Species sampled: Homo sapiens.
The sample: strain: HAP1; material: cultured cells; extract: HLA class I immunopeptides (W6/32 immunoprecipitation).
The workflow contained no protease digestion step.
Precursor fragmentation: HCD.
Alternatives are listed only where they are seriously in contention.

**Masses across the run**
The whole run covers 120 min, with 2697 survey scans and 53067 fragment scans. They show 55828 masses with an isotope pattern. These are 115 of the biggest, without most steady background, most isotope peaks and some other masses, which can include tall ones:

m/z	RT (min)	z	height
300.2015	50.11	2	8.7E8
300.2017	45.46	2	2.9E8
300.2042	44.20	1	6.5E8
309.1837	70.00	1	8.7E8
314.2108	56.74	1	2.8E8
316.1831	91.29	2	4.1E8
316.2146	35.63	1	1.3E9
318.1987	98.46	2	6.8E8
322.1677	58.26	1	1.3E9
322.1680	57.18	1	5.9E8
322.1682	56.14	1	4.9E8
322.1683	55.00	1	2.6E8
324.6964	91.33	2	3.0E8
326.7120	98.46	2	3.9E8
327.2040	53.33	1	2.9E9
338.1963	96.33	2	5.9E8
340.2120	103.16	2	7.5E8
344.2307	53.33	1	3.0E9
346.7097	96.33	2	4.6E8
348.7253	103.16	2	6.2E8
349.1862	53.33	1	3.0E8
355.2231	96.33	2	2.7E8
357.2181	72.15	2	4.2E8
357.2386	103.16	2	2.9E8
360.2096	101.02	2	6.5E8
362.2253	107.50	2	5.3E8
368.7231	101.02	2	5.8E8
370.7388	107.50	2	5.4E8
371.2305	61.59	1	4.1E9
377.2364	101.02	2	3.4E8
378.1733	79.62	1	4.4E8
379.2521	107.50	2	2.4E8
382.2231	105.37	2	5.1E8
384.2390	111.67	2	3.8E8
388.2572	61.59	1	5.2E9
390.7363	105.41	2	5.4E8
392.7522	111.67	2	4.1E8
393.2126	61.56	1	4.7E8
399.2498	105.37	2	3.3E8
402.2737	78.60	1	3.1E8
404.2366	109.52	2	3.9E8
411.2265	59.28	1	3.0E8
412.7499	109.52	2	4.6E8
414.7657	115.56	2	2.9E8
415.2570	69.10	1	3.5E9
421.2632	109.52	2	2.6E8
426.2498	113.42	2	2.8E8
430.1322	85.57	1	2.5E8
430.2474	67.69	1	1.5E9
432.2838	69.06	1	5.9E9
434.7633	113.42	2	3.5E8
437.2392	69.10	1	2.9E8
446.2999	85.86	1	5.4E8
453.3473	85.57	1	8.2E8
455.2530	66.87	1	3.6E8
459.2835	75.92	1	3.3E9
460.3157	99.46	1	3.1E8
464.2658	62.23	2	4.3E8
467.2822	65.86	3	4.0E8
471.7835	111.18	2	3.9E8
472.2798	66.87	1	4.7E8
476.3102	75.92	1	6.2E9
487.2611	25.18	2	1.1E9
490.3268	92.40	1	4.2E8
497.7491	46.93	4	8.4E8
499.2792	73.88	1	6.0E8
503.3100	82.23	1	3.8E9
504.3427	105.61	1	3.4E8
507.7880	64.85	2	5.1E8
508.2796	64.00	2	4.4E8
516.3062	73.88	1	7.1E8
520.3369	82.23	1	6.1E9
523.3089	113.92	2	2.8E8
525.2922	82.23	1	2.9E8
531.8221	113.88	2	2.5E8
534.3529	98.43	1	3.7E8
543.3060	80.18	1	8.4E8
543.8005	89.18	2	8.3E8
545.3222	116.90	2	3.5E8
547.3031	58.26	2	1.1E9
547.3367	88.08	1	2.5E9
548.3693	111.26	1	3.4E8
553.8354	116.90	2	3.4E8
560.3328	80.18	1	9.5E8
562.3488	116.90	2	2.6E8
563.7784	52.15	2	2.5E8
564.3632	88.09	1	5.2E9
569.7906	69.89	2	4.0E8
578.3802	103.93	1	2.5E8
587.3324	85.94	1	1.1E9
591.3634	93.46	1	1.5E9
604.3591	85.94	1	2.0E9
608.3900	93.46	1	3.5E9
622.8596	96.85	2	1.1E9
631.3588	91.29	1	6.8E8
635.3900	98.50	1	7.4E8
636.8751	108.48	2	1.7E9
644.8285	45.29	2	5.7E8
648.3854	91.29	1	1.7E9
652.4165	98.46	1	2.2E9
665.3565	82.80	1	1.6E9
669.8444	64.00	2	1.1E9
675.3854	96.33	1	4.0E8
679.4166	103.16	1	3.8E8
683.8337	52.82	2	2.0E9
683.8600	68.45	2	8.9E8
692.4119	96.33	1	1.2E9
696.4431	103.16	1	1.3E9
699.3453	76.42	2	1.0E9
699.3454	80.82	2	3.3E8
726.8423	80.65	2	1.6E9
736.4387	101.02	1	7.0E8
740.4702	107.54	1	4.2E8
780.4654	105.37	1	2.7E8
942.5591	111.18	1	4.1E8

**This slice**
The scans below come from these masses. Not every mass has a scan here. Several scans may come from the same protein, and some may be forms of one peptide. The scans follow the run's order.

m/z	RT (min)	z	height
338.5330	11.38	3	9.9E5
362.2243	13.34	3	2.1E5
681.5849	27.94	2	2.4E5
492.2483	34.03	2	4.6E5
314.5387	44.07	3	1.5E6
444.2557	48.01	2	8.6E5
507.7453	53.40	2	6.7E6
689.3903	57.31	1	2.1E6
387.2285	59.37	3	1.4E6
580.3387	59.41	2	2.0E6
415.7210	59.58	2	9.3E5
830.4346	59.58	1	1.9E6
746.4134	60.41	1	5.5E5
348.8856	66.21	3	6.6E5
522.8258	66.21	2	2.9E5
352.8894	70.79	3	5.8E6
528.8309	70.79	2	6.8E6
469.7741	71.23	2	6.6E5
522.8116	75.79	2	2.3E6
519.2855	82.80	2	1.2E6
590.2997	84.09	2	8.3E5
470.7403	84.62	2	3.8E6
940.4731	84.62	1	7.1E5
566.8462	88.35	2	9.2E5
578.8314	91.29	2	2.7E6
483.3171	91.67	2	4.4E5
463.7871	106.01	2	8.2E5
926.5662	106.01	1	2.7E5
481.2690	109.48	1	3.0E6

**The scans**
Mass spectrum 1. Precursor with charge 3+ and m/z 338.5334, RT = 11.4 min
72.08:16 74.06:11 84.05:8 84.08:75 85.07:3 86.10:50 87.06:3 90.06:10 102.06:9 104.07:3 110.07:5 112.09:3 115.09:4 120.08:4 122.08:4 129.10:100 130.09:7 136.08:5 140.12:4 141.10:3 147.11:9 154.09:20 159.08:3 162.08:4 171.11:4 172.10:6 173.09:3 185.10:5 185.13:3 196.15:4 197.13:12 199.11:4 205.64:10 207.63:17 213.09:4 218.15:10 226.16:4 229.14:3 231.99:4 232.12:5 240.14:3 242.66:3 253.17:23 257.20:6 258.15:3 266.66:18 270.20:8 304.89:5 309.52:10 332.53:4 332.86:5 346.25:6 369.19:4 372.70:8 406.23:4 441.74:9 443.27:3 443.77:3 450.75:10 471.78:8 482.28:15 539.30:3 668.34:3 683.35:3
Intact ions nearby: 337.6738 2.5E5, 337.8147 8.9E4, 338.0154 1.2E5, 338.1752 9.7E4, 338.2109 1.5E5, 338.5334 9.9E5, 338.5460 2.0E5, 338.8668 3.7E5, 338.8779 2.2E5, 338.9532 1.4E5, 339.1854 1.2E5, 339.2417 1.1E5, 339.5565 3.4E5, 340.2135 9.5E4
Peak annotations: {"90.06": "y1 +A", "218.15": "y2 +K", "346.25": "y3 +K", "266.66": "y5^2 +GE", "372.70": "y7^2 +PD", "450.75": "y8^2 +R", "270.20": "b2 +IR", "482.28": "b4 +PD", "539.30": "b5 +G", "668.34": "b6 +E", "229.14": "y4-H2O^2", "258.15": "y5-NH3^2", "441.74": "y8-H2O^2", "253.17": "b2-NH3", "332.53": "p-H2O^3", "332.86": "p-NH3^3", "369.19": "internal-RPD", "443.27": "internal-GEKK", "84.05": "Imm-E-H2O", "84.08": "Imm-K-NH3", "86.10": "Imm-L/I", "102.06": "Imm-E", "112.09": "Imm-R-NH3"}
First choice: IRPDGEKKA
Conf.: 0.99
Could also be: none
From: Large ribosomal subunit protein uL23 (RPL23A, P62750)

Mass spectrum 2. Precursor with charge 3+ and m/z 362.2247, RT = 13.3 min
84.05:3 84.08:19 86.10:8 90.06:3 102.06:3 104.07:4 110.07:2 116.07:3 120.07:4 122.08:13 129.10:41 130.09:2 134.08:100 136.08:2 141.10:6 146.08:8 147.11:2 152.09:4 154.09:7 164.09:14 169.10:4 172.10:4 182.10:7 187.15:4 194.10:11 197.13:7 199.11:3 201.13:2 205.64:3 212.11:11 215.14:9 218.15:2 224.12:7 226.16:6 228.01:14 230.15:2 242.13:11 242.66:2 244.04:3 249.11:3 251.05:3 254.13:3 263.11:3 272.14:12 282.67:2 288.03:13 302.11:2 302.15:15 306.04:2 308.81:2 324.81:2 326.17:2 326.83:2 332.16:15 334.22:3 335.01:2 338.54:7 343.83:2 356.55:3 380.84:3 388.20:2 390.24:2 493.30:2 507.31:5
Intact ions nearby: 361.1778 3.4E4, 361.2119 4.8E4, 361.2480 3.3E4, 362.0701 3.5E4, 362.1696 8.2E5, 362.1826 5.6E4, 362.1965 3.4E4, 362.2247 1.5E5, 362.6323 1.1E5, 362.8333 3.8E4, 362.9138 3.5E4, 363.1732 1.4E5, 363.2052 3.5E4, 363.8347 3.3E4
Peak annotations: {"90.06": "y1 +A", "390.24": "y4 +KAT", "201.13": "b2 +SI", "282.67": "b5-H2O^2", "356.55": "p-NH3^3", "84.05": "Imm-Q-NH3", "84.08": "Imm-K-NH3", "86.10": "Imm-L/I"}
First choice: SIRQPLKATA
Conf.: 0.55
Could also be: TLLRPGTAQK - 0.10; something unlisted - 0.35
Different peptides fit this precursor.
From: SLAIN motif-containing protein 1 (SLAIN1, Q8ND83), if the peptide is right

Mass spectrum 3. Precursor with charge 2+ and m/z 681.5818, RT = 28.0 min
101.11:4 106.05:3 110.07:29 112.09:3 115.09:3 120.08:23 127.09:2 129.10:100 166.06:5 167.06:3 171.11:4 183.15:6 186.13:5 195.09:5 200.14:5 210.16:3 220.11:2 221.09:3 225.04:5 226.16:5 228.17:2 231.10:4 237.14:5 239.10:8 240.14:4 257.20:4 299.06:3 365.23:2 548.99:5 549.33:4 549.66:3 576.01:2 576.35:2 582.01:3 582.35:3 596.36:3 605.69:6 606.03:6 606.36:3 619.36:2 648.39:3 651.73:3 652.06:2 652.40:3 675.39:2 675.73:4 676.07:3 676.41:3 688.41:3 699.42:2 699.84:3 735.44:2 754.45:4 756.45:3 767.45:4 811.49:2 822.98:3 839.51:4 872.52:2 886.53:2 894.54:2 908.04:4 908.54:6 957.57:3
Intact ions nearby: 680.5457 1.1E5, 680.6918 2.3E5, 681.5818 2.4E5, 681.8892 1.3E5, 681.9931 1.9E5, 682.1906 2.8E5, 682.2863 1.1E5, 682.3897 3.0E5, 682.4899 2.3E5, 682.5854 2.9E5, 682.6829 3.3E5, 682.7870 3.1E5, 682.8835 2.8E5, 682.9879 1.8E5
Peak annotations: none
First choice: no confident match

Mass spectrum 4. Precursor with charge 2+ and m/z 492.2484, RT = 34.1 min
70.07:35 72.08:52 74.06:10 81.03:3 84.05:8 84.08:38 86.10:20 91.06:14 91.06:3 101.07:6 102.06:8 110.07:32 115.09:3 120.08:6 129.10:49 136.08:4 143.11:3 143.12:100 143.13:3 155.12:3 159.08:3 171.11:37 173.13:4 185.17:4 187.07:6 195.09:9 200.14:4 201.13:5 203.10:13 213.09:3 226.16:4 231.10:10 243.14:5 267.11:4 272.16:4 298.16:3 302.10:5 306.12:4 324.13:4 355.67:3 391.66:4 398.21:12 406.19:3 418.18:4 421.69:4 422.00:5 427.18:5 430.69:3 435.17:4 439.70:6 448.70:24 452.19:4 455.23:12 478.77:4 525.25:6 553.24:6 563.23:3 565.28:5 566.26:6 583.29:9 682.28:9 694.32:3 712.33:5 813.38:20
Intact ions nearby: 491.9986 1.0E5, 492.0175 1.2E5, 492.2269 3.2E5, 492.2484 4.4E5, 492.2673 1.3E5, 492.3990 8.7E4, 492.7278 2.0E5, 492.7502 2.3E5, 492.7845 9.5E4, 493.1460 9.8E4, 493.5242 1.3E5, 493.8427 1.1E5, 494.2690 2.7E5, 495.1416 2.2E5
Peak annotations: {"398.21": "y3 +HEL", "455.23": "y4 +G", "583.29": "y5 +Q", "712.33": "y6 +E", "813.38": "y7 +T", "171.11": "b2 +AV", "272.16": "b3 +T", "243.14": "y2-H2O", "565.28": "y5-H2O", "566.26": "y5-NH3", "694.32": "y6-H2O", "143.12": "a2", "173.13": "internal-VT-CO", "195.09": "internal-GH", "201.13": "internal-VT", "203.10": "internal-TE-CO", "213.09": "internal-TE-H2O", "231.10": "internal-TE", "267.11": "internal-HE", "306.12": "internal-GHE-H2O", "324.13": "internal-GHE", "452.19": "internal-EQGH", "72.08": "Imm-V", "74.06": "Imm-T", "84.05": "Imm-E-H2O", "86.10": "Imm-L/I", "101.07": "Imm-Q", "102.06": "Imm-E", "110.07": "Imm-H"}
First choice: AVTEQGHEL
Conf.: 0.99
Could also be: none
From: 14-3-3 protein beta/alpha (YWHAB, P31946)

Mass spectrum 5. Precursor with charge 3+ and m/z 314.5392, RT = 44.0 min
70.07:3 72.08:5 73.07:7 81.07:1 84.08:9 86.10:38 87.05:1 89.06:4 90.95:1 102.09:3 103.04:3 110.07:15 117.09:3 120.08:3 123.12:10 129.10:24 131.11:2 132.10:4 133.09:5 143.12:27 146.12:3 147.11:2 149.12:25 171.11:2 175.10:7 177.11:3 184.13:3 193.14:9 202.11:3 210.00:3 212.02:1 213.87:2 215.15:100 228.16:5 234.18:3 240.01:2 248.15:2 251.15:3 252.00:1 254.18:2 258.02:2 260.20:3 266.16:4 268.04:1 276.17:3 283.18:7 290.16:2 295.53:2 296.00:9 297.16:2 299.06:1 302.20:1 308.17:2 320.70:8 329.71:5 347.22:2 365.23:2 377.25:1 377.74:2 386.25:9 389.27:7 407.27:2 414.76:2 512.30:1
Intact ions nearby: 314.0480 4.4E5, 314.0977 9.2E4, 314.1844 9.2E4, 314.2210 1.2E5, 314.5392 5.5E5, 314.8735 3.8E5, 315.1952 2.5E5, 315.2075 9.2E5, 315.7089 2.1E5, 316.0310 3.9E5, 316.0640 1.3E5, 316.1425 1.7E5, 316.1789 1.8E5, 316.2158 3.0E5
Peak annotations: {"132.10": "y1 +L", "266.16": "b2 +KH", "365.23": "b3 +V", "512.30": "b4 +F", "320.70": "b5^2 +K", "377.25": "b6^2 +L", "171.11": "y2-H2O", "248.15": "b2-H2O", "347.22": "b3-H2O", "72.08": "Imm-V", "84.08": "Imm-K-NH3", "86.10": "Imm-L/I", "110.07": "Imm-H", "120.08": "Imm-F"}
First choice: KHVFKLGL
Conf.: 0.80
Could also be: GLHKVFKL - 0.10
Different peptides fit this precursor.

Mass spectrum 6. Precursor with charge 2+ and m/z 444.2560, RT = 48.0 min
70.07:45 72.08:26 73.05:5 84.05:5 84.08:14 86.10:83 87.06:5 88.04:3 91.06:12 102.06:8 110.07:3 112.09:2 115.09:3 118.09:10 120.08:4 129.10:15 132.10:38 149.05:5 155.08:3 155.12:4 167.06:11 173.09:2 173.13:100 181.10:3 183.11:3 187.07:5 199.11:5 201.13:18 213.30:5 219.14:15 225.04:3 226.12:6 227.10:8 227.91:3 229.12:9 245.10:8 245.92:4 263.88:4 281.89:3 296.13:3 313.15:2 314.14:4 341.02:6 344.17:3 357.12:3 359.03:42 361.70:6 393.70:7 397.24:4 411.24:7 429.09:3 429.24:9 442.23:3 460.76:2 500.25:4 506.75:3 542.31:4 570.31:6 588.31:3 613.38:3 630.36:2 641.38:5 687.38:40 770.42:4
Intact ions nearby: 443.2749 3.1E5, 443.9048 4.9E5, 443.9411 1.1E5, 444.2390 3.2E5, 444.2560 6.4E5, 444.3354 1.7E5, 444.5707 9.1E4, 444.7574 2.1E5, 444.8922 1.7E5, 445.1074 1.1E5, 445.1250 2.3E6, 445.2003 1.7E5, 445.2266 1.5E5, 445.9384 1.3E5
Peak annotations: {"118.09": "y1 +V", "630.36": "y6", "687.38": "y7 +G", "201.13": "b2 +SL", "542.31": "b6", "641.38": "b7 +V", "770.42": "b8 +E", "229.12": "y2-H2O", "183.11": "b2-H2O", "173.13": "a2", "613.38": "a7", "72.08": "Imm-V", "84.05": "Imm-E-H2O", "86.10": "Imm-L/I", "102.06": "Imm-E", "112.09": "Imm-R-NH3"}
First choice: SLGGRAVEV
Conf.: 0.85
Could also be: something unlisted - 0.15
From: Neuroblast differentiation-associated protein AHNAK (AHNAK, Q09666)

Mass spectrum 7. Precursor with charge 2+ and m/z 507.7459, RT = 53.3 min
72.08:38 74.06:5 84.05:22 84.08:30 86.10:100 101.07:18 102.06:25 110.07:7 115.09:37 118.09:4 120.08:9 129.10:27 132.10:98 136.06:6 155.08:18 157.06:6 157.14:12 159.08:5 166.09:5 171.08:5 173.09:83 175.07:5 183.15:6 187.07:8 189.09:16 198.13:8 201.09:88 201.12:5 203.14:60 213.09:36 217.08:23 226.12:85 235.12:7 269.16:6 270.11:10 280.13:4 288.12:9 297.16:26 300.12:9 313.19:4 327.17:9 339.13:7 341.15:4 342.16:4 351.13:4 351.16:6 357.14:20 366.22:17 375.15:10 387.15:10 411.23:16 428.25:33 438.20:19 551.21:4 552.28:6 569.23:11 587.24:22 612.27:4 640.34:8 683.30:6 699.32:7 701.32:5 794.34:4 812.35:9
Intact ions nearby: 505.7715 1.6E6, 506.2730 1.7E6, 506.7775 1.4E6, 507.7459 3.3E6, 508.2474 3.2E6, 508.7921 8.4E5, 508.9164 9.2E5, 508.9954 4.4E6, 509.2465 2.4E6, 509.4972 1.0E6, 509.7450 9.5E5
Peak annotations: {"132.10": "y1 +L", "203.14": "y2 +A", "428.25": "y4 +PQ", "640.34": "y6 +PD", "201.09": "b2 +AE", "288.12": "b3 +S", "375.15": "b4 +S", "587.24": "b6 +PD", "812.35": "b8 +PQ", "313.19": "y3-H2O", "411.23": "y4-NH3", "270.11": "b3-H2O", "357.14": "b4-H2O", "569.23": "b6-H2O", "794.34": "b8-H2O", "173.09": "a2", "157.06": "internal-SS-H2O", "175.07": "internal-SS", "189.09": "internal-ES-CO", "198.13": "internal-PQ-CO", "213.09": "internal-PD", "217.08": "internal-ES", "226.12": "internal-PQ", "297.16": "internal-PQA", "300.12": "internal-SPD", "341.15": "internal-DPQ", "387.15": "internal-SSPD", "438.20": "internal-PDPQ", "84.05": "Imm-E-H2O", "86.10": "Imm-L/I", "101.07": "Imm-Q", "102.06": "Imm-E"}
First choice: AESSPDPQAL
Conf.: 0.99
Could also be: none
From: Bromodomain adjacent to zinc finger domain protein 2A (BAZ2A, Q9UIF9)

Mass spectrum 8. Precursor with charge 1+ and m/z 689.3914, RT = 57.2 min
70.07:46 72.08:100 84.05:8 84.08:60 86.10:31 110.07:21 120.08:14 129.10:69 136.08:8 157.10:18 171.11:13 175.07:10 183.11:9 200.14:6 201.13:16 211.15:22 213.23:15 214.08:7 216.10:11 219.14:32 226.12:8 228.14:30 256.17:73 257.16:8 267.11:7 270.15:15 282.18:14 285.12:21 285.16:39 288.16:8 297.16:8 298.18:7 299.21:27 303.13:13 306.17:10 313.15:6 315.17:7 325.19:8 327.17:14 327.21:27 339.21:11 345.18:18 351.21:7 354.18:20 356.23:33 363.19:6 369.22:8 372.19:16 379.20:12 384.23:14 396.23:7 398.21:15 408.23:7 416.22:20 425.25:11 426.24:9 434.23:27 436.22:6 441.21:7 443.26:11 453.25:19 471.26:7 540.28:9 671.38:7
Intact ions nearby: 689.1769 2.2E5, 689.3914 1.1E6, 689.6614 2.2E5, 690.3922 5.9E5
Peak annotations: {"219.14": "y2 +SL", "306.17": "y3 +S", "363.19": "y4 +G", "434.23": "y5 +A", "157.10": "b2 +VG", "256.17": "b3 +V", "327.21": "b4 +A", "384.23": "b5 +G", "471.26": "b6 +S", "201.13": "y2-H2O", "288.16": "y3-H2O", "345.18": "y4-H2O", "416.22": "y5-H2O", "453.25": "b6-H2O", "540.28": "b7-H2O", "129.10": "a2", "299.21": "a4", "356.23": "a5", "443.26": "a6", "671.38": "p-H2O", "171.11": "internal-VA", "175.07": "internal-SS", "216.10": "internal-AGS", "228.14": "internal-GVA", "285.16": "internal-GVAG", "303.13": "internal-AGSS", "315.17": "internal-VAGS", "72.08": "Imm-V", "86.10": "Imm-L/I"}
First choice: VGVAGSSL
Conf.: 0.95
Could also be: none
From: Protein LSM14 homolog A (LSM14A, Q8ND56)

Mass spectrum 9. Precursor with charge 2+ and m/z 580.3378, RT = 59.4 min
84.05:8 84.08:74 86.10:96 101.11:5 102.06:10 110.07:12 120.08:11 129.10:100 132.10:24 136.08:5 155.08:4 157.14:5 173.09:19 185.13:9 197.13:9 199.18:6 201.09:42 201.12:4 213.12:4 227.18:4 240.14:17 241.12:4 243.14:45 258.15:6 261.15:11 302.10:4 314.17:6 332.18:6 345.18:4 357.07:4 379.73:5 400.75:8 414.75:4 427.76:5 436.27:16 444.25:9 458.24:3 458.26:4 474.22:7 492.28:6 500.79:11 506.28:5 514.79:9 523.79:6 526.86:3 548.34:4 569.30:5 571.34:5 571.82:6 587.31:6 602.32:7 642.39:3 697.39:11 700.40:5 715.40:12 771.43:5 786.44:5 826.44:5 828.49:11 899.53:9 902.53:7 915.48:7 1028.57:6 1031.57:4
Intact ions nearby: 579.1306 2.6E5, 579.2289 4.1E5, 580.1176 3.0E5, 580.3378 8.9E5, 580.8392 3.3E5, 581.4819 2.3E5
Peak annotations: {"132.10": "y1 +L", "261.15": "y2 +E", "332.18": "y3 +A", "902.53": "y8", "1031.57": "y9 +E", "258.15": "b2 +KE", "345.18": "b3 +S", "474.22": "b4 +E", "602.32": "b5 +K", "715.40": "b6 +I", "828.49": "b7 +I", "414.75": "b7^2", "899.53": "b8 +A", "1028.57": "b9 +E", "514.79": "b9^2", "243.14": "y2-H2O", "314.17": "y3-H2O", "240.14": "b2-H2O", "241.12": "b2-NH3", "697.39": "b6-H2O", "506.28": "b9-NH3^2", "101.11": "a1", "571.82": "p-NH3^2", "157.14": "internal-IA-CO", "173.09": "internal-AE-CO", "185.13": "internal-IA", "199.18": "internal-II-CO", "201.09": "internal-AE", "227.18": "internal-II", "458.26": "internal-SEKI", "84.05": "Imm-E-H2O", "84.08": "Imm-K-NH3", "86.10": "Imm-L/I", "102.06": "Imm-E"}
First choice: KESEKIIAEL
Conf.: 0.99
Could also be: none
From: Kinesin-like protein KIF1B (KIF1B, O60333)

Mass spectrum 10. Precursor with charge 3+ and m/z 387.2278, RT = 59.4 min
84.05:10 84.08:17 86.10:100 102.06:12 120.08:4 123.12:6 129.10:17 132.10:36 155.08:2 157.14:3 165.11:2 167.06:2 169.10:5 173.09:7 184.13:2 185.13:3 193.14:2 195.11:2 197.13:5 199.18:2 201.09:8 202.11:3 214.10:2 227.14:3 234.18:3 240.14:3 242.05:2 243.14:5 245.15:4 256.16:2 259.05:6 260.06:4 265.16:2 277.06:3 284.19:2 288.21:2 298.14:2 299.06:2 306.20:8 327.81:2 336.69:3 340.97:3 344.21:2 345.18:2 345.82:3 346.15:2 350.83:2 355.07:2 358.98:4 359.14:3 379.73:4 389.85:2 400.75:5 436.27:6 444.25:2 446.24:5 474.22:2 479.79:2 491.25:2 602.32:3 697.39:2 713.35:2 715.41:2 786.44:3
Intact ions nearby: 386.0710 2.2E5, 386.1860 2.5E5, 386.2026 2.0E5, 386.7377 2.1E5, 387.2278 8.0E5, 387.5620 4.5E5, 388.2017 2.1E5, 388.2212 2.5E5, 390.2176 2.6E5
Same neutral mass as scan 9, at another charge and at about the same time. Shared peaks include that scan's b3, b4, b5, b6 and y1.
Peak annotations: {"132.10": "y1 +L", "345.18": "b3 +KES", "173.09": "b3^2", "474.22": "b4 +E", "602.32": "b5 +K", "715.41": "b6 +I", "243.14": "y2-H2O", "240.14": "b2-H2O", "697.39": "b6-H2O", "157.14": "internal-IA-CO", "185.13": "internal-IA", "201.09": "internal-AE", "84.05": "Imm-E-H2O", "84.08": "Imm-K-NH3", "86.10": "Imm-L/I", "102.06": "Imm-E"}
First choice: KESEKIIAEL
Conf.: 0.99
Could also be: none
From: Kinesin-like protein KIF1B (KIF1B, O60333)

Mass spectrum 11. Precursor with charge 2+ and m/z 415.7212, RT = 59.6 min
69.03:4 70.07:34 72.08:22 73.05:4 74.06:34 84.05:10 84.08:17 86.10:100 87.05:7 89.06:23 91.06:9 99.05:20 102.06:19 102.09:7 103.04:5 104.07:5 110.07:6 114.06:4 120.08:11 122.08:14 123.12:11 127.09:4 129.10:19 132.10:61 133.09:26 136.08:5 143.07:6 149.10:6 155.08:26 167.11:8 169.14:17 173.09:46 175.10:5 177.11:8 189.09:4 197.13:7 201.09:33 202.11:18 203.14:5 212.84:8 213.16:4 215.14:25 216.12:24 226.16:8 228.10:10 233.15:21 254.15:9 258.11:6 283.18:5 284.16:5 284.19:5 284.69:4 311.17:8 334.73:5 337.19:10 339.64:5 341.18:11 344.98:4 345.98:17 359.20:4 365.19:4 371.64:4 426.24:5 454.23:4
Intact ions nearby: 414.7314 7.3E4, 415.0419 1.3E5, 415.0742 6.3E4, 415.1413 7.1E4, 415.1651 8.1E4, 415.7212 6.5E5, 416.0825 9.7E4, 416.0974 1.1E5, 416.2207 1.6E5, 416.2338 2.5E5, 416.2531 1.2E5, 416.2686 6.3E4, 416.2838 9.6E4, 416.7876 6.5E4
Peak annotations: {"132.10": "y1 +L", "233.15": "y2 +T", "201.09": "b2 +AE", "258.11": "b3 +G", "454.23": "b5 +PV", "215.14": "y2-H2O", "359.20": "y4-H2O", "173.09": "a2", "426.24": "a5", "127.09": "internal-GP-CO", "155.08": "internal-GP", "169.14": "internal-PV-CO", "189.09": "internal-ST", "197.13": "internal-PV", "254.15": "internal-GPV", "311.17": "internal-GPVG", "341.18": "internal-PVGS", "70.07": "Imm-P", "72.08": "Imm-V", "74.06": "Imm-T", "84.05": "Imm-E-H2O", "86.10": "Imm-L/I", "102.06": "Imm-E"}
First choice: AEGPVGSTL
Conf.: 0.95
Could also be: none
From: Caskin-2 (CASKIN2, Q8WXE0)

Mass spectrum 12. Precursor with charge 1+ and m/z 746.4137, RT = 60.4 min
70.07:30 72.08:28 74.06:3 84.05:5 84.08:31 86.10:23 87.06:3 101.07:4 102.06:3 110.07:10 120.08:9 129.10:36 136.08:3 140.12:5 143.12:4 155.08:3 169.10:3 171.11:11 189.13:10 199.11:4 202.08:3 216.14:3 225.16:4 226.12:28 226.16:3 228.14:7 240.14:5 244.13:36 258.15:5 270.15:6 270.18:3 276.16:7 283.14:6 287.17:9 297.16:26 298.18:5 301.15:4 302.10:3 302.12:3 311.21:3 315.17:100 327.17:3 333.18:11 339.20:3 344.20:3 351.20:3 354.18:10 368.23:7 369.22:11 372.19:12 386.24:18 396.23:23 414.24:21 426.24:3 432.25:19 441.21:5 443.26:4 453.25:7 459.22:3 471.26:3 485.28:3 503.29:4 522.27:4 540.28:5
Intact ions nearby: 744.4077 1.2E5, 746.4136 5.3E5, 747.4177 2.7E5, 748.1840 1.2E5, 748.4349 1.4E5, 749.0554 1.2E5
Peak annotations: {"189.13": "y2 +GL", "276.16": "y3 +S", "333.18": "y4 +G", "432.25": "y5 +V", "503.29": "y6 +A", "244.13": "b3 +GSV", "315.17": "b4 +A", "414.24": "b5 +V", "471.26": "b6 +G", "171.11": "y2-H2O", "258.15": "y3-H2O", "485.28": "y6-H2O", "297.16": "b4-H2O", "396.23": "b5-H2O", "453.25": "b6-H2O", "540.28": "b7-H2O", "216.14": "a3", "287.17": "a4", "386.24": "a5", "443.26": "a6", "202.08": "internal-GSG", "228.14": "internal-AVG", "270.18": "internal-VAV", "301.15": "internal-VGSG", "72.08": "Imm-V", "86.10": "Imm-L/I"}
First choice: GSVAVGSGL
Conf.: 0.99
Could also be: none
From: Nucleoporin Nup37 (NUP37, Q8NFH4)

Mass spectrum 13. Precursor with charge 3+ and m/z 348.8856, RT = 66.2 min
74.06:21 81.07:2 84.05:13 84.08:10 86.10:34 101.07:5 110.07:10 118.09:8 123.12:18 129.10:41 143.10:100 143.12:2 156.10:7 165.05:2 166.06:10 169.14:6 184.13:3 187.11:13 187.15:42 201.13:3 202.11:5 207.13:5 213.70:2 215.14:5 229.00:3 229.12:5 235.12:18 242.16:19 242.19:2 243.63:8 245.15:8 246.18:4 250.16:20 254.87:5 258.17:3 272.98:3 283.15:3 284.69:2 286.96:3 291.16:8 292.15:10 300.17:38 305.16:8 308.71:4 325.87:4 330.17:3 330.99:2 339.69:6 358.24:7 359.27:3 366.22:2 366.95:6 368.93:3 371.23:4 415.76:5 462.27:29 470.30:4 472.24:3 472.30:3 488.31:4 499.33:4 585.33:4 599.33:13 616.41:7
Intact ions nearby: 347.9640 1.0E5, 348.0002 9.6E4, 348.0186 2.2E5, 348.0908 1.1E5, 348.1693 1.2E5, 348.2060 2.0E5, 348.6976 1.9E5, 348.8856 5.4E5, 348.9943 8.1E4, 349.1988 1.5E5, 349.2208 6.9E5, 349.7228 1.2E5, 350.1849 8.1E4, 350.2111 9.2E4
Peak annotations: {"118.09": "y1 +V", "246.18": "y2 +K", "359.27": "y3 +L", "488.31": "y4 +E", "616.41": "y5 +K", "308.71": "y5^2", "358.24": "y6^2 +V", "415.76": "y7^2 +D", "472.30": "y8^2 +I", "215.14": "b2 +TI", "330.17": "b3 +D", "470.30": "y4-H2O", "74.06": "a1", "187.15": "a2", "371.23": "internal-KEL", "472.24": "internal-DVKE", "499.33": "internal-KELK", "84.05": "Imm-E-H2O", "84.08": "Imm-K-NH3", "86.10": "Imm-L/I"}
First choice: TIDVKELKV
Conf.: 0.90
Could also be: none

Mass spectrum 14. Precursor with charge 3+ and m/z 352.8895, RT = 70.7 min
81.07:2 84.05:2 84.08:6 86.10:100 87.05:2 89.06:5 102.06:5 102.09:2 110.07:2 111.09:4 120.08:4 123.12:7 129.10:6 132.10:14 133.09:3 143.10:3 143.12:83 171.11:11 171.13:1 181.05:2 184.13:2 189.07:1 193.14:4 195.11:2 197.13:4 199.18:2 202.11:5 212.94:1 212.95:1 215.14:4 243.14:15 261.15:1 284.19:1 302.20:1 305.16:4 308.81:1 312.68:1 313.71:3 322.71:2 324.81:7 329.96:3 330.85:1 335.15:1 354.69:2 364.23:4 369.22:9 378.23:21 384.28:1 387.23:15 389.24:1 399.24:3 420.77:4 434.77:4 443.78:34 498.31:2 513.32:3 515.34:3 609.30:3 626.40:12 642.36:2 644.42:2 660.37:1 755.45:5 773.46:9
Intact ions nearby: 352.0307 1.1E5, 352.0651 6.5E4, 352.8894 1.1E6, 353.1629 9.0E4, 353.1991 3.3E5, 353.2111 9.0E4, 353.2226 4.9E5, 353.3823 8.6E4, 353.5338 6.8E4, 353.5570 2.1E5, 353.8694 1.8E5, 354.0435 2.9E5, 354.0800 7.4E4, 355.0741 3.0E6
Peak annotations: {"132.10": "y1 +L", "261.15": "y2 +E", "389.24": "y3 +K", "644.42": "y5 +RV", "322.71": "y5^2", "773.46": "y6 +E", "387.23": "y6^2", "443.78": "y7^2 +L", "171.11": "b2 +GL", "243.14": "y2-H2O", "626.40": "y5-H2O", "313.71": "y5-H2O^2", "755.45": "y6-H2O", "378.23": "y6-H2O^2", "434.77": "y7-H2O^2", "143.12": "a2", "384.28": "internal-RVK", "399.24": "internal-LER", "498.31": "internal-LERV", "513.32": "internal-ERVK", "84.05": "Imm-E-H2O", "84.08": "Imm-K-NH3", "86.10": "Imm-L/I", "102.06": "Imm-E"}
First choice: GLLERVKEL
Conf.: 0.99
Could also be: none
From: Vigilin (HDLBP, Q00341)

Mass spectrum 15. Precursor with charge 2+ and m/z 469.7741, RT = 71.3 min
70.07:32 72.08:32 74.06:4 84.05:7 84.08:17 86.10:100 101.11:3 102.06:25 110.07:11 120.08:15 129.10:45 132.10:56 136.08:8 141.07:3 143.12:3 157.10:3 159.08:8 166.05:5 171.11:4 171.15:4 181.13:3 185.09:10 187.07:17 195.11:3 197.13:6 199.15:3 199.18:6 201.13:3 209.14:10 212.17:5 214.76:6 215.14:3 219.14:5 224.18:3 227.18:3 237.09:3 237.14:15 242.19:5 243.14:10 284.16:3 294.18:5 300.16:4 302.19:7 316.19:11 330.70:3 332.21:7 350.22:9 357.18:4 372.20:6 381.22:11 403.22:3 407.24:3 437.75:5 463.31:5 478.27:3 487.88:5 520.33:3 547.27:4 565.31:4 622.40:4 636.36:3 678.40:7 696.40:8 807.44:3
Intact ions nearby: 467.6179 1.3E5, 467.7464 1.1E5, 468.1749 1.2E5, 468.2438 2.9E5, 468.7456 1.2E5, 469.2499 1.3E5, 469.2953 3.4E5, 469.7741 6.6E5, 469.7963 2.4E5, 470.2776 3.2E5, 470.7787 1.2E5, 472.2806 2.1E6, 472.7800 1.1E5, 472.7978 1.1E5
Peak annotations: {"132.10": "y1 +L", "237.14": "b2 +HV", "350.22": "b3 +I", "463.31": "b4 +L", "520.33": "b5 +G", "678.40": "b7 +TG", "807.44": "b8 +E", "243.14": "y2-H2O", "300.16": "y3-H2O", "332.21": "b3-H2O", "302.19": "b6-H2O^2", "330.70": "b7-H2O^2", "209.14": "a2", "141.07": "internal-GT-H2O", "143.12": "internal-LG-CO", "159.08": "internal-GT", "171.11": "internal-LG", "187.07": "internal-GE", "199.18": "internal-IL-CO", "227.18": "internal-IL", "72.08": "Imm-V", "74.06": "Imm-T", "84.05": "Imm-E-H2O", "86.10": "Imm-L/I", "102.06": "Imm-E", "110.07": "Imm-H"}
First choice: HVILGTGEL
Conf.: 0.98
Could also be: none
From: 116 kDa U5 small nuclear ribonucleoprotein component (EFTUD2, Q15029)

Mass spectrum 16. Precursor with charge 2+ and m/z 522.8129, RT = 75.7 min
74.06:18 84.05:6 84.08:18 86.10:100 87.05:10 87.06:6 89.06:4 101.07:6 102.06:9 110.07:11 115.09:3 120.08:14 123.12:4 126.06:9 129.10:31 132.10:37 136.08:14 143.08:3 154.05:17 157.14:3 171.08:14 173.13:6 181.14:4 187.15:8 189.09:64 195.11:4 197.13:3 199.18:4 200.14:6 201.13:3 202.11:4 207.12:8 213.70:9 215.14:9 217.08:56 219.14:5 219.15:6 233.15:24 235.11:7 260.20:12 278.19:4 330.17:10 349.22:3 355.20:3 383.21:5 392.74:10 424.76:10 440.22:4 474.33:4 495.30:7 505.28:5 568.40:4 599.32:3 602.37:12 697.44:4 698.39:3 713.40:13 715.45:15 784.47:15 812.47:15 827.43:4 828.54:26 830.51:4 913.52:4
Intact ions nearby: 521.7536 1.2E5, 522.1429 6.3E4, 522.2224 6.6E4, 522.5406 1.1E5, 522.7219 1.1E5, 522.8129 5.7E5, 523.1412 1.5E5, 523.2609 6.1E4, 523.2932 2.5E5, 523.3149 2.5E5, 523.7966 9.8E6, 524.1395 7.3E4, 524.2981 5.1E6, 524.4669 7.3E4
Peak annotations: {"132.10": "y1 +L", "233.15": "y2 +T", "602.37": "y5 +RNV", "715.45": "y6 +I", "828.54": "y7 +L", "217.08": "b2 +SE", "330.17": "b3 +L", "713.40": "b6 +IRN", "812.47": "b7 +V", "913.52": "b8 +T", "215.14": "y2-H2O", "697.44": "y6-H2O", "349.22": "y6-H2O^2", "189.09": "a2", "784.47": "a7", "173.13": "internal-VT-CO", "201.13": "internal-VT", "74.06": "Imm-T", "84.05": "Imm-E-H2O", "86.10": "Imm-L/I", "87.06": "Imm-N", "102.06": "Imm-E"}
First choice: SELIRNVTL
Conf.: 0.99
Could also be: none
From: 116 kDa U5 small nuclear ribonucleoprotein component (EFTUD2, Q15029)

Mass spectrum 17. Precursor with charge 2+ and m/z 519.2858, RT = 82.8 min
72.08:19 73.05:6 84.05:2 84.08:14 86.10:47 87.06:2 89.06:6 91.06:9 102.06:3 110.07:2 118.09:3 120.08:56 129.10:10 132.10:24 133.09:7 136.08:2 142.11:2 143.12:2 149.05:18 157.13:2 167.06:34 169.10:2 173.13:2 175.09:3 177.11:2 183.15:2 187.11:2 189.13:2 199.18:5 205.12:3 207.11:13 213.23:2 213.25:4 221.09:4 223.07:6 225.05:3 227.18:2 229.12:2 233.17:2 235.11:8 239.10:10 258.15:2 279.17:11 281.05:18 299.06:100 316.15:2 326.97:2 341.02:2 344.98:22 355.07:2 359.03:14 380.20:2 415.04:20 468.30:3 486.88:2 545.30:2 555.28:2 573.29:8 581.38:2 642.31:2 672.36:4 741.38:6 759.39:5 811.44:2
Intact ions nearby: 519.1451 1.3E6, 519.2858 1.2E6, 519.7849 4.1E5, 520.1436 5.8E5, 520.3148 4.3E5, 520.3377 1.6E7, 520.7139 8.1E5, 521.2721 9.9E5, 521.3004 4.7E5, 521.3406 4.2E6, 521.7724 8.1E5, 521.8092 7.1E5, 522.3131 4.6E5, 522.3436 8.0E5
Peak annotations: {"132.10": "y1 +L", "279.17": "y2 +F", "258.15": "b2 +KE", "573.29": "b5 +SEV", "672.36": "b6 +V", "759.39": "b7 +S", "380.20": "b7^2", "555.28": "b5-H2O", "741.38": "b7-H2O", "545.30": "a5", "316.15": "internal-SEV", "72.08": "Imm-V", "84.05": "Imm-E-H2O", "84.08": "Imm-K-NH3", "86.10": "Imm-L/I", "102.06": "Imm-E", "120.08": "Imm-F"}
First choice: KESEVVSFL
Conf.: 0.99
Could also be: none
From: Teneurin-4 (TENM4, Q6N022)

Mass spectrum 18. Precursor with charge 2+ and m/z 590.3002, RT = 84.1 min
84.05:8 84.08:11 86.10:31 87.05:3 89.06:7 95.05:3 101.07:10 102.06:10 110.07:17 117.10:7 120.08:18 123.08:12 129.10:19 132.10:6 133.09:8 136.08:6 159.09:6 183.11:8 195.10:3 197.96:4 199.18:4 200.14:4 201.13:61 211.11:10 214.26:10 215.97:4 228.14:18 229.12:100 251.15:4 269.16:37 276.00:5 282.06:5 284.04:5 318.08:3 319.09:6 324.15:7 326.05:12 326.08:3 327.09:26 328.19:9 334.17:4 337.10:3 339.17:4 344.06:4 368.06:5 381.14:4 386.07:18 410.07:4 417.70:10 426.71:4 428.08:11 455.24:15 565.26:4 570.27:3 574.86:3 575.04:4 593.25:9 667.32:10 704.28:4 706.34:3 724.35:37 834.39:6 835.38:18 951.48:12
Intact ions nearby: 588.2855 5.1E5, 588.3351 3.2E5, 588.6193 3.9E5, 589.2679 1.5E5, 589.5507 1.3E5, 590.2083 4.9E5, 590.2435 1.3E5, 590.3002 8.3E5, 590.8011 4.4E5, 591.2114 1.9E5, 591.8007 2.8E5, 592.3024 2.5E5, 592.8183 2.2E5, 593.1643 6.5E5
Peak annotations: {"132.10": "y1 +L", "269.16": "y2 +H", "455.24": "y3 +W", "570.27": "y4 +D", "667.32": "y5 +P", "334.17": "y5^2", "724.35": "y6 +G", "426.71": "y7^2 +Q", "951.48": "y8 +V", "229.12": "b2 +VE", "328.19": "b3 +V", "251.15": "y2-H2O", "706.34": "y6-H2O", "834.39": "y7-H2O", "835.38": "y7-NH3", "417.70": "y7-H2O^2", "211.11": "b2-H2O", "201.13": "a2", "200.14": "internal-VQ-CO", "228.14": "internal-VQ", "324.15": "internal-WH", "84.05": "Imm-E-H2O", "86.10": "Imm-L/I", "101.07": "Imm-Q", "102.06": "Imm-E", "110.07": "Imm-H", "159.09": "Imm-W"}
First choice: VEVQGPDWHL
Conf.: 0.99
Could also be: none
From: Neuroblast differentiation-associated protein AHNAK (AHNAK, Q09666)

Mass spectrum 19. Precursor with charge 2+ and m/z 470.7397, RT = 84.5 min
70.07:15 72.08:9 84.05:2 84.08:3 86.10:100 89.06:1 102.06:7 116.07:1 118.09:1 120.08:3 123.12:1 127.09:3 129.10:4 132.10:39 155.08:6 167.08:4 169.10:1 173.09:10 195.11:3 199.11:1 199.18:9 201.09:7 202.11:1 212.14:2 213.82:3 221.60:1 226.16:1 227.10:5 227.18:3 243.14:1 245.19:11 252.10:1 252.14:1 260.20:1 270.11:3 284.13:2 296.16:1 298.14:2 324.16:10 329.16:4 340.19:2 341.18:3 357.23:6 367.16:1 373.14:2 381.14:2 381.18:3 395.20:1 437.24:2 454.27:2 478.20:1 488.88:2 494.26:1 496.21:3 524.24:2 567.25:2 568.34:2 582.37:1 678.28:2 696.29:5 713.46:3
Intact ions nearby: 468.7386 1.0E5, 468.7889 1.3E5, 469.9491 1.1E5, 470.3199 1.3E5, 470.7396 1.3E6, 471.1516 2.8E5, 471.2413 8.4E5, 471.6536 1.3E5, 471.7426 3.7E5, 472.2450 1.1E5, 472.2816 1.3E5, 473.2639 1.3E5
Peak annotations: {"132.10": "y1 +L", "245.19": "y2 +L", "568.34": "y5 +PPE", "201.09": "b2 +AE", "373.14": "b4 +DG", "567.25": "b6 +PP", "696.29": "b7 +E", "227.18": "y2-H2O", "678.28": "b7-H2O", "173.09": "a2", "127.09": "internal-GP-CO", "155.08": "internal-GP", "195.11": "internal-PP", "199.11": "internal-PE-CO", "227.10": "internal-PE", "243.14": "internal-EL", "252.14": "internal-GPP", "270.11": "internal-DGP", "324.16": "internal-PPE", "340.19": "internal-PEL", "367.16": "internal-DGPP", "381.18": "internal-GPPE", "437.24": "internal-PPEL", "70.07": "Imm-P", "84.05": "Imm-E-H2O", "86.10": "Imm-L/I", "102.06": "Imm-E"}
First choice: AEDGPPELL
Conf.: 0.99
Could also be: none
From: Histone-binding protein RBBP4 (RBBP4, Q09028) (or a close relative)

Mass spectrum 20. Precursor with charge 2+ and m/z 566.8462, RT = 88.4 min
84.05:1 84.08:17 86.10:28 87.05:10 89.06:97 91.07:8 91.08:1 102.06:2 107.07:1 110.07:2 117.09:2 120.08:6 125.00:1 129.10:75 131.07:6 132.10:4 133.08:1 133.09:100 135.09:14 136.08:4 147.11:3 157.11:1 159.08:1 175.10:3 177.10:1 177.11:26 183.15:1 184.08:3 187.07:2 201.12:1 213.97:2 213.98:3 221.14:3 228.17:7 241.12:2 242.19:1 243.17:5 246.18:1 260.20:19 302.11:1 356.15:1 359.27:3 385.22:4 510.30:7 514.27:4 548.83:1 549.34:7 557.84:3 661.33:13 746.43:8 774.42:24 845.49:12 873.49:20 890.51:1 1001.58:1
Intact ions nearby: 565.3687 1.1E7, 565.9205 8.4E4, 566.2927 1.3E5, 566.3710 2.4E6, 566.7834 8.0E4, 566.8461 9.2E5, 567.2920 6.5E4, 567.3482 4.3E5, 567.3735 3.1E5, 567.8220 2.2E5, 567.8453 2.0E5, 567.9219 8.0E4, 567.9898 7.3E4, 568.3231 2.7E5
Peak annotations: {"132.10": "y1 +I", "260.20": "y2 +K", "359.27": "y3 +V", "510.30": "y8^2", "385.22": "b3 +LRD", "514.27": "b4 +E", "661.33": "b5 +F", "774.42": "b6 +L", "873.49": "b7 +V", "1001.58": "b8 +K", "242.19": "y2-H2O", "243.17": "y2-NH3", "746.43": "a6", "845.49": "a7", "557.84": "p-H2O^2", "84.05": "Imm-E-H2O", "84.08": "Imm-K-NH3", "86.10": "Imm-L/I", "102.06": "Imm-E", "120.08": "Imm-F"}
First choice: LRDEFLVKI
Conf.: 0.70
Could also be: RIDEFIVKL - 0.20
Different peptides fit this precursor.

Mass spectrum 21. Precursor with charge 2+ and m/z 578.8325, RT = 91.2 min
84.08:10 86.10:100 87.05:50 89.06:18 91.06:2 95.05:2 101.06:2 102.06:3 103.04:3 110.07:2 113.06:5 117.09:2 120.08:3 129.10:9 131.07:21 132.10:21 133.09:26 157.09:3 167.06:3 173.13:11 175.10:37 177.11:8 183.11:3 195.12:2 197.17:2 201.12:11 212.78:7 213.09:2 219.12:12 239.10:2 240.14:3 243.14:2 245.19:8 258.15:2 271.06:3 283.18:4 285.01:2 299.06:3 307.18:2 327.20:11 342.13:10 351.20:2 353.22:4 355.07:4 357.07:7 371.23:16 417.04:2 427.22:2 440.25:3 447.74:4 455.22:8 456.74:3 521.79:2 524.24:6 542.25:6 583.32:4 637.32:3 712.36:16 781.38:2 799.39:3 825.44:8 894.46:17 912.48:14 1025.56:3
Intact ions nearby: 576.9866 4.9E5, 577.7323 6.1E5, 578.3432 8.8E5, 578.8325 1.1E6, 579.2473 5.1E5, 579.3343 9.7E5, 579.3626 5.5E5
Peak annotations: {"132.10": "y1 +L", "245.19": "y2 +I", "258.15": "b2 +KE", "371.23": "b3 +I", "583.32": "b5 +PD", "712.36": "b6 +E", "825.44": "b7 +I", "912.48": "b8 +S", "456.74": "b8^2", "1025.56": "b9 +I", "240.14": "b2-H2O", "353.22": "b3-H2O", "894.46": "b8-H2O", "447.74": "b8-H2O^2", "342.13": "internal-PDE", "455.22": "internal-EIPD", "542.25": "internal-PDEIS", "84.08": "Imm-K-NH3", "86.10": "Imm-L/I", "102.06": "Imm-E"}
First choice: KEIPDEISIL
Conf.: 0.98
Could also be: none
From: Pigment epithelium-derived factor (SERPINF1, P36955)

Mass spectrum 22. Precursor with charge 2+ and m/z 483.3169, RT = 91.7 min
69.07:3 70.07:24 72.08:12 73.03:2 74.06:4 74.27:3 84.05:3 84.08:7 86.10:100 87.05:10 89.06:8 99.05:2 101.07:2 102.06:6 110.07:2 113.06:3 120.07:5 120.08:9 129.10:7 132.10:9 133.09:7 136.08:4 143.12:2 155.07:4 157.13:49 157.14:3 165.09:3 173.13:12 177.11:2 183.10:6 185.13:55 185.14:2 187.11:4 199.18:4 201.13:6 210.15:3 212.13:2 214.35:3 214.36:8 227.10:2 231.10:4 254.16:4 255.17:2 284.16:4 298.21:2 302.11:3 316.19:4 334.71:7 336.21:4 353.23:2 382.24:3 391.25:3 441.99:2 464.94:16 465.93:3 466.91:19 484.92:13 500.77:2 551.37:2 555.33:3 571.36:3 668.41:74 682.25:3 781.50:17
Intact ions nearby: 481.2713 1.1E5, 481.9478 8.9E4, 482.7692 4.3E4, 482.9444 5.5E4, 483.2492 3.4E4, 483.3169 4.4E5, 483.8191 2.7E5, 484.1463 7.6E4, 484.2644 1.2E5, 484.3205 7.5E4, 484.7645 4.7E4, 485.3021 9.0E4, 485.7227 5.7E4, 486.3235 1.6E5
Peak annotations: {"132.10": "y1 +L", "316.19": "y3 +PS", "571.36": "y5 +RV", "668.41": "y6 +P", "334.71": "y6^2", "781.50": "y7 +I", "391.25": "y7^2", "185.13": "b2 +AI", "298.21": "b3 +I", "551.37": "b5 +PR", "201.13": "y2-H2O", "157.13": "a2", "254.16": "internal-PR", "284.16": "internal-VPS", "353.23": "internal-PRV", "70.07": "Imm-P", "72.08": "Imm-V", "86.10": "Imm-L/I"}
First choice: AIIPRVPSL
Conf.: 0.99
Could also be: none
From: Ribonuclease P protein subunit p38 (RPP38, P78345)

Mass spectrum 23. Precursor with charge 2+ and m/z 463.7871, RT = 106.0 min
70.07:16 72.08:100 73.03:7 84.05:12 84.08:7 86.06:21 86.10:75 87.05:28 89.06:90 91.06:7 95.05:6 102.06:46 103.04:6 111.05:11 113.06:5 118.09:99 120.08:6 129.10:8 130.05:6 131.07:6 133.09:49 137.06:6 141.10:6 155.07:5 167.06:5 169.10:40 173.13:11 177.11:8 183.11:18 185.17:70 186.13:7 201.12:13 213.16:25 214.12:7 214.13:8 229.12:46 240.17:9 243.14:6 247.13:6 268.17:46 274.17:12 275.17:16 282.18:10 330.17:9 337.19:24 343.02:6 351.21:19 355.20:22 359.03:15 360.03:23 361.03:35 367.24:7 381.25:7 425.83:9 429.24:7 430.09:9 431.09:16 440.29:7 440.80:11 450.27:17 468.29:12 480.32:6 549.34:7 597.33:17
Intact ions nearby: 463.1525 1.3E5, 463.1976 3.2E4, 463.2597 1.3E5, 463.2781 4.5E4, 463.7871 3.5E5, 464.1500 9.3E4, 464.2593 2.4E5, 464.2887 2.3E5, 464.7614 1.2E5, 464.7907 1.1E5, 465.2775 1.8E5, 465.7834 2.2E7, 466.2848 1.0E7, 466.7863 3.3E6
Peak annotations: {"118.09": "y1 +V", "247.13": "y2 +E", "213.16": "b2 +VL", "381.25": "b4 +PA", "480.32": "b5 +V", "229.12": "y2-H2O", "429.24": "y4-H2O", "549.34": "b6-H2O", "185.17": "a2", "268.17": "internal-PAV", "282.18": "internal-LPA", "330.17": "internal-SLE", "355.20": "internal-PAVS", "468.29": "internal-PAVSL", "597.33": "internal-PAVSLE", "70.07": "Imm-P", "72.08": "Imm-V", "84.05": "Imm-E-H2O", "86.10": "Imm-L/I", "102.06": "Imm-E"}
First choice: VLPAVSLEV
Conf.: 0.99
Could also be: none
From: Bromodomain adjacent to zinc finger domain protein 2A (BAZ2A, Q9UIF9)

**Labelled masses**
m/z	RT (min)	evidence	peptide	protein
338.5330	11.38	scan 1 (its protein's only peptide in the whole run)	IRPDGEKKA	RPL23A (rests on one peptide)
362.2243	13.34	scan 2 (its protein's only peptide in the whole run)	SIRQPLKATA (uncertain)	SLAIN1, if the peptide is right (rests on one peptide)
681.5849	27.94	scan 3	unknown	-
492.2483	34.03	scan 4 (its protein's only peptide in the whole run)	AVTEQGHEL	YWHAB (rests on one peptide)
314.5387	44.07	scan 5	KHVFKLGL (uncertain)	-
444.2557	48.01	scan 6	SLGGRAVEV	AHNAK
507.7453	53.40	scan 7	AESSPDPQAL	BAZ2A
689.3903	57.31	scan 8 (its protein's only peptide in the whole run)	VGVAGSSL	LSM14A (rests on one peptide)
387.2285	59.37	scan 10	KESEKIIAEL	KIF1B
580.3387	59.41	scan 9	KESEKIIAEL	KIF1B
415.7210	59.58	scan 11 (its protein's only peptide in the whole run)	AEGPVGSTL	CASKIN2 (rests on one peptide)
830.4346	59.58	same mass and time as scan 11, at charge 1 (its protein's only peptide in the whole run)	AEGPVGSTL	CASKIN2 (rests on one peptide)
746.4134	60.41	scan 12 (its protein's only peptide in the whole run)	GSVAVGSGL	NUP37 (rests on one peptide)
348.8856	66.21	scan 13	TIDVKELKV	-
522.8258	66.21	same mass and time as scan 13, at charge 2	TIDVKELKV	-
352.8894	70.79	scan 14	GLLERVKEL	HDLBP
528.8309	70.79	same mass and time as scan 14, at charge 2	GLLERVKEL	HDLBP
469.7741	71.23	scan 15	HVILGTGEL	EFTUD2
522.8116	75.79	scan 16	SELIRNVTL	EFTUD2
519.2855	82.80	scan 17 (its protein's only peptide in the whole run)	KESEVVSFL	TENM4 (rests on one peptide)
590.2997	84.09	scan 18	VEVQGPDWHL	AHNAK
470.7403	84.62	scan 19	AEDGPPELL	RBBP4 (or a close relative)
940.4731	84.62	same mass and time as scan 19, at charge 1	AEDGPPELL	RBBP4 (or a close relative)
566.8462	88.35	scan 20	LRDEFLVKI (uncertain)	-
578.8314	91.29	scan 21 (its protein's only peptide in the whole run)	KEIPDEISIL	SERPINF1 (rests on one peptide)
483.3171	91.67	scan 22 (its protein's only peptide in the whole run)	AIIPRVPSL	RPP38 (rests on one peptide)
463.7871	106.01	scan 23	VLPAVSLEV	BAZ2A
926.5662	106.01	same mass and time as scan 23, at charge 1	VLPAVSLEV	BAZ2A
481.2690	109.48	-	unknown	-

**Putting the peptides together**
- Scans 6 and 18: 2 peptides of Neuroblast differentiation-associated protein AHNAK (AHNAK, Q09666). These scans cover residues 283-291 and 866-875 of its 5890 residues.
- Scans 7 and 23: 2 peptides of Bromodomain adjacent to zinc finger domain protein 2A (BAZ2A, Q9UIF9). These scans cover residues 476-484 and 1313-1322 of its 1905 residues.
- Scans 15 and 16: 2 peptides of 116 kDa U5 small nuclear ribonucleoprotein component (EFTUD2, Q15029). These scans cover residues 126-134 and 627-635 of its 972 residues.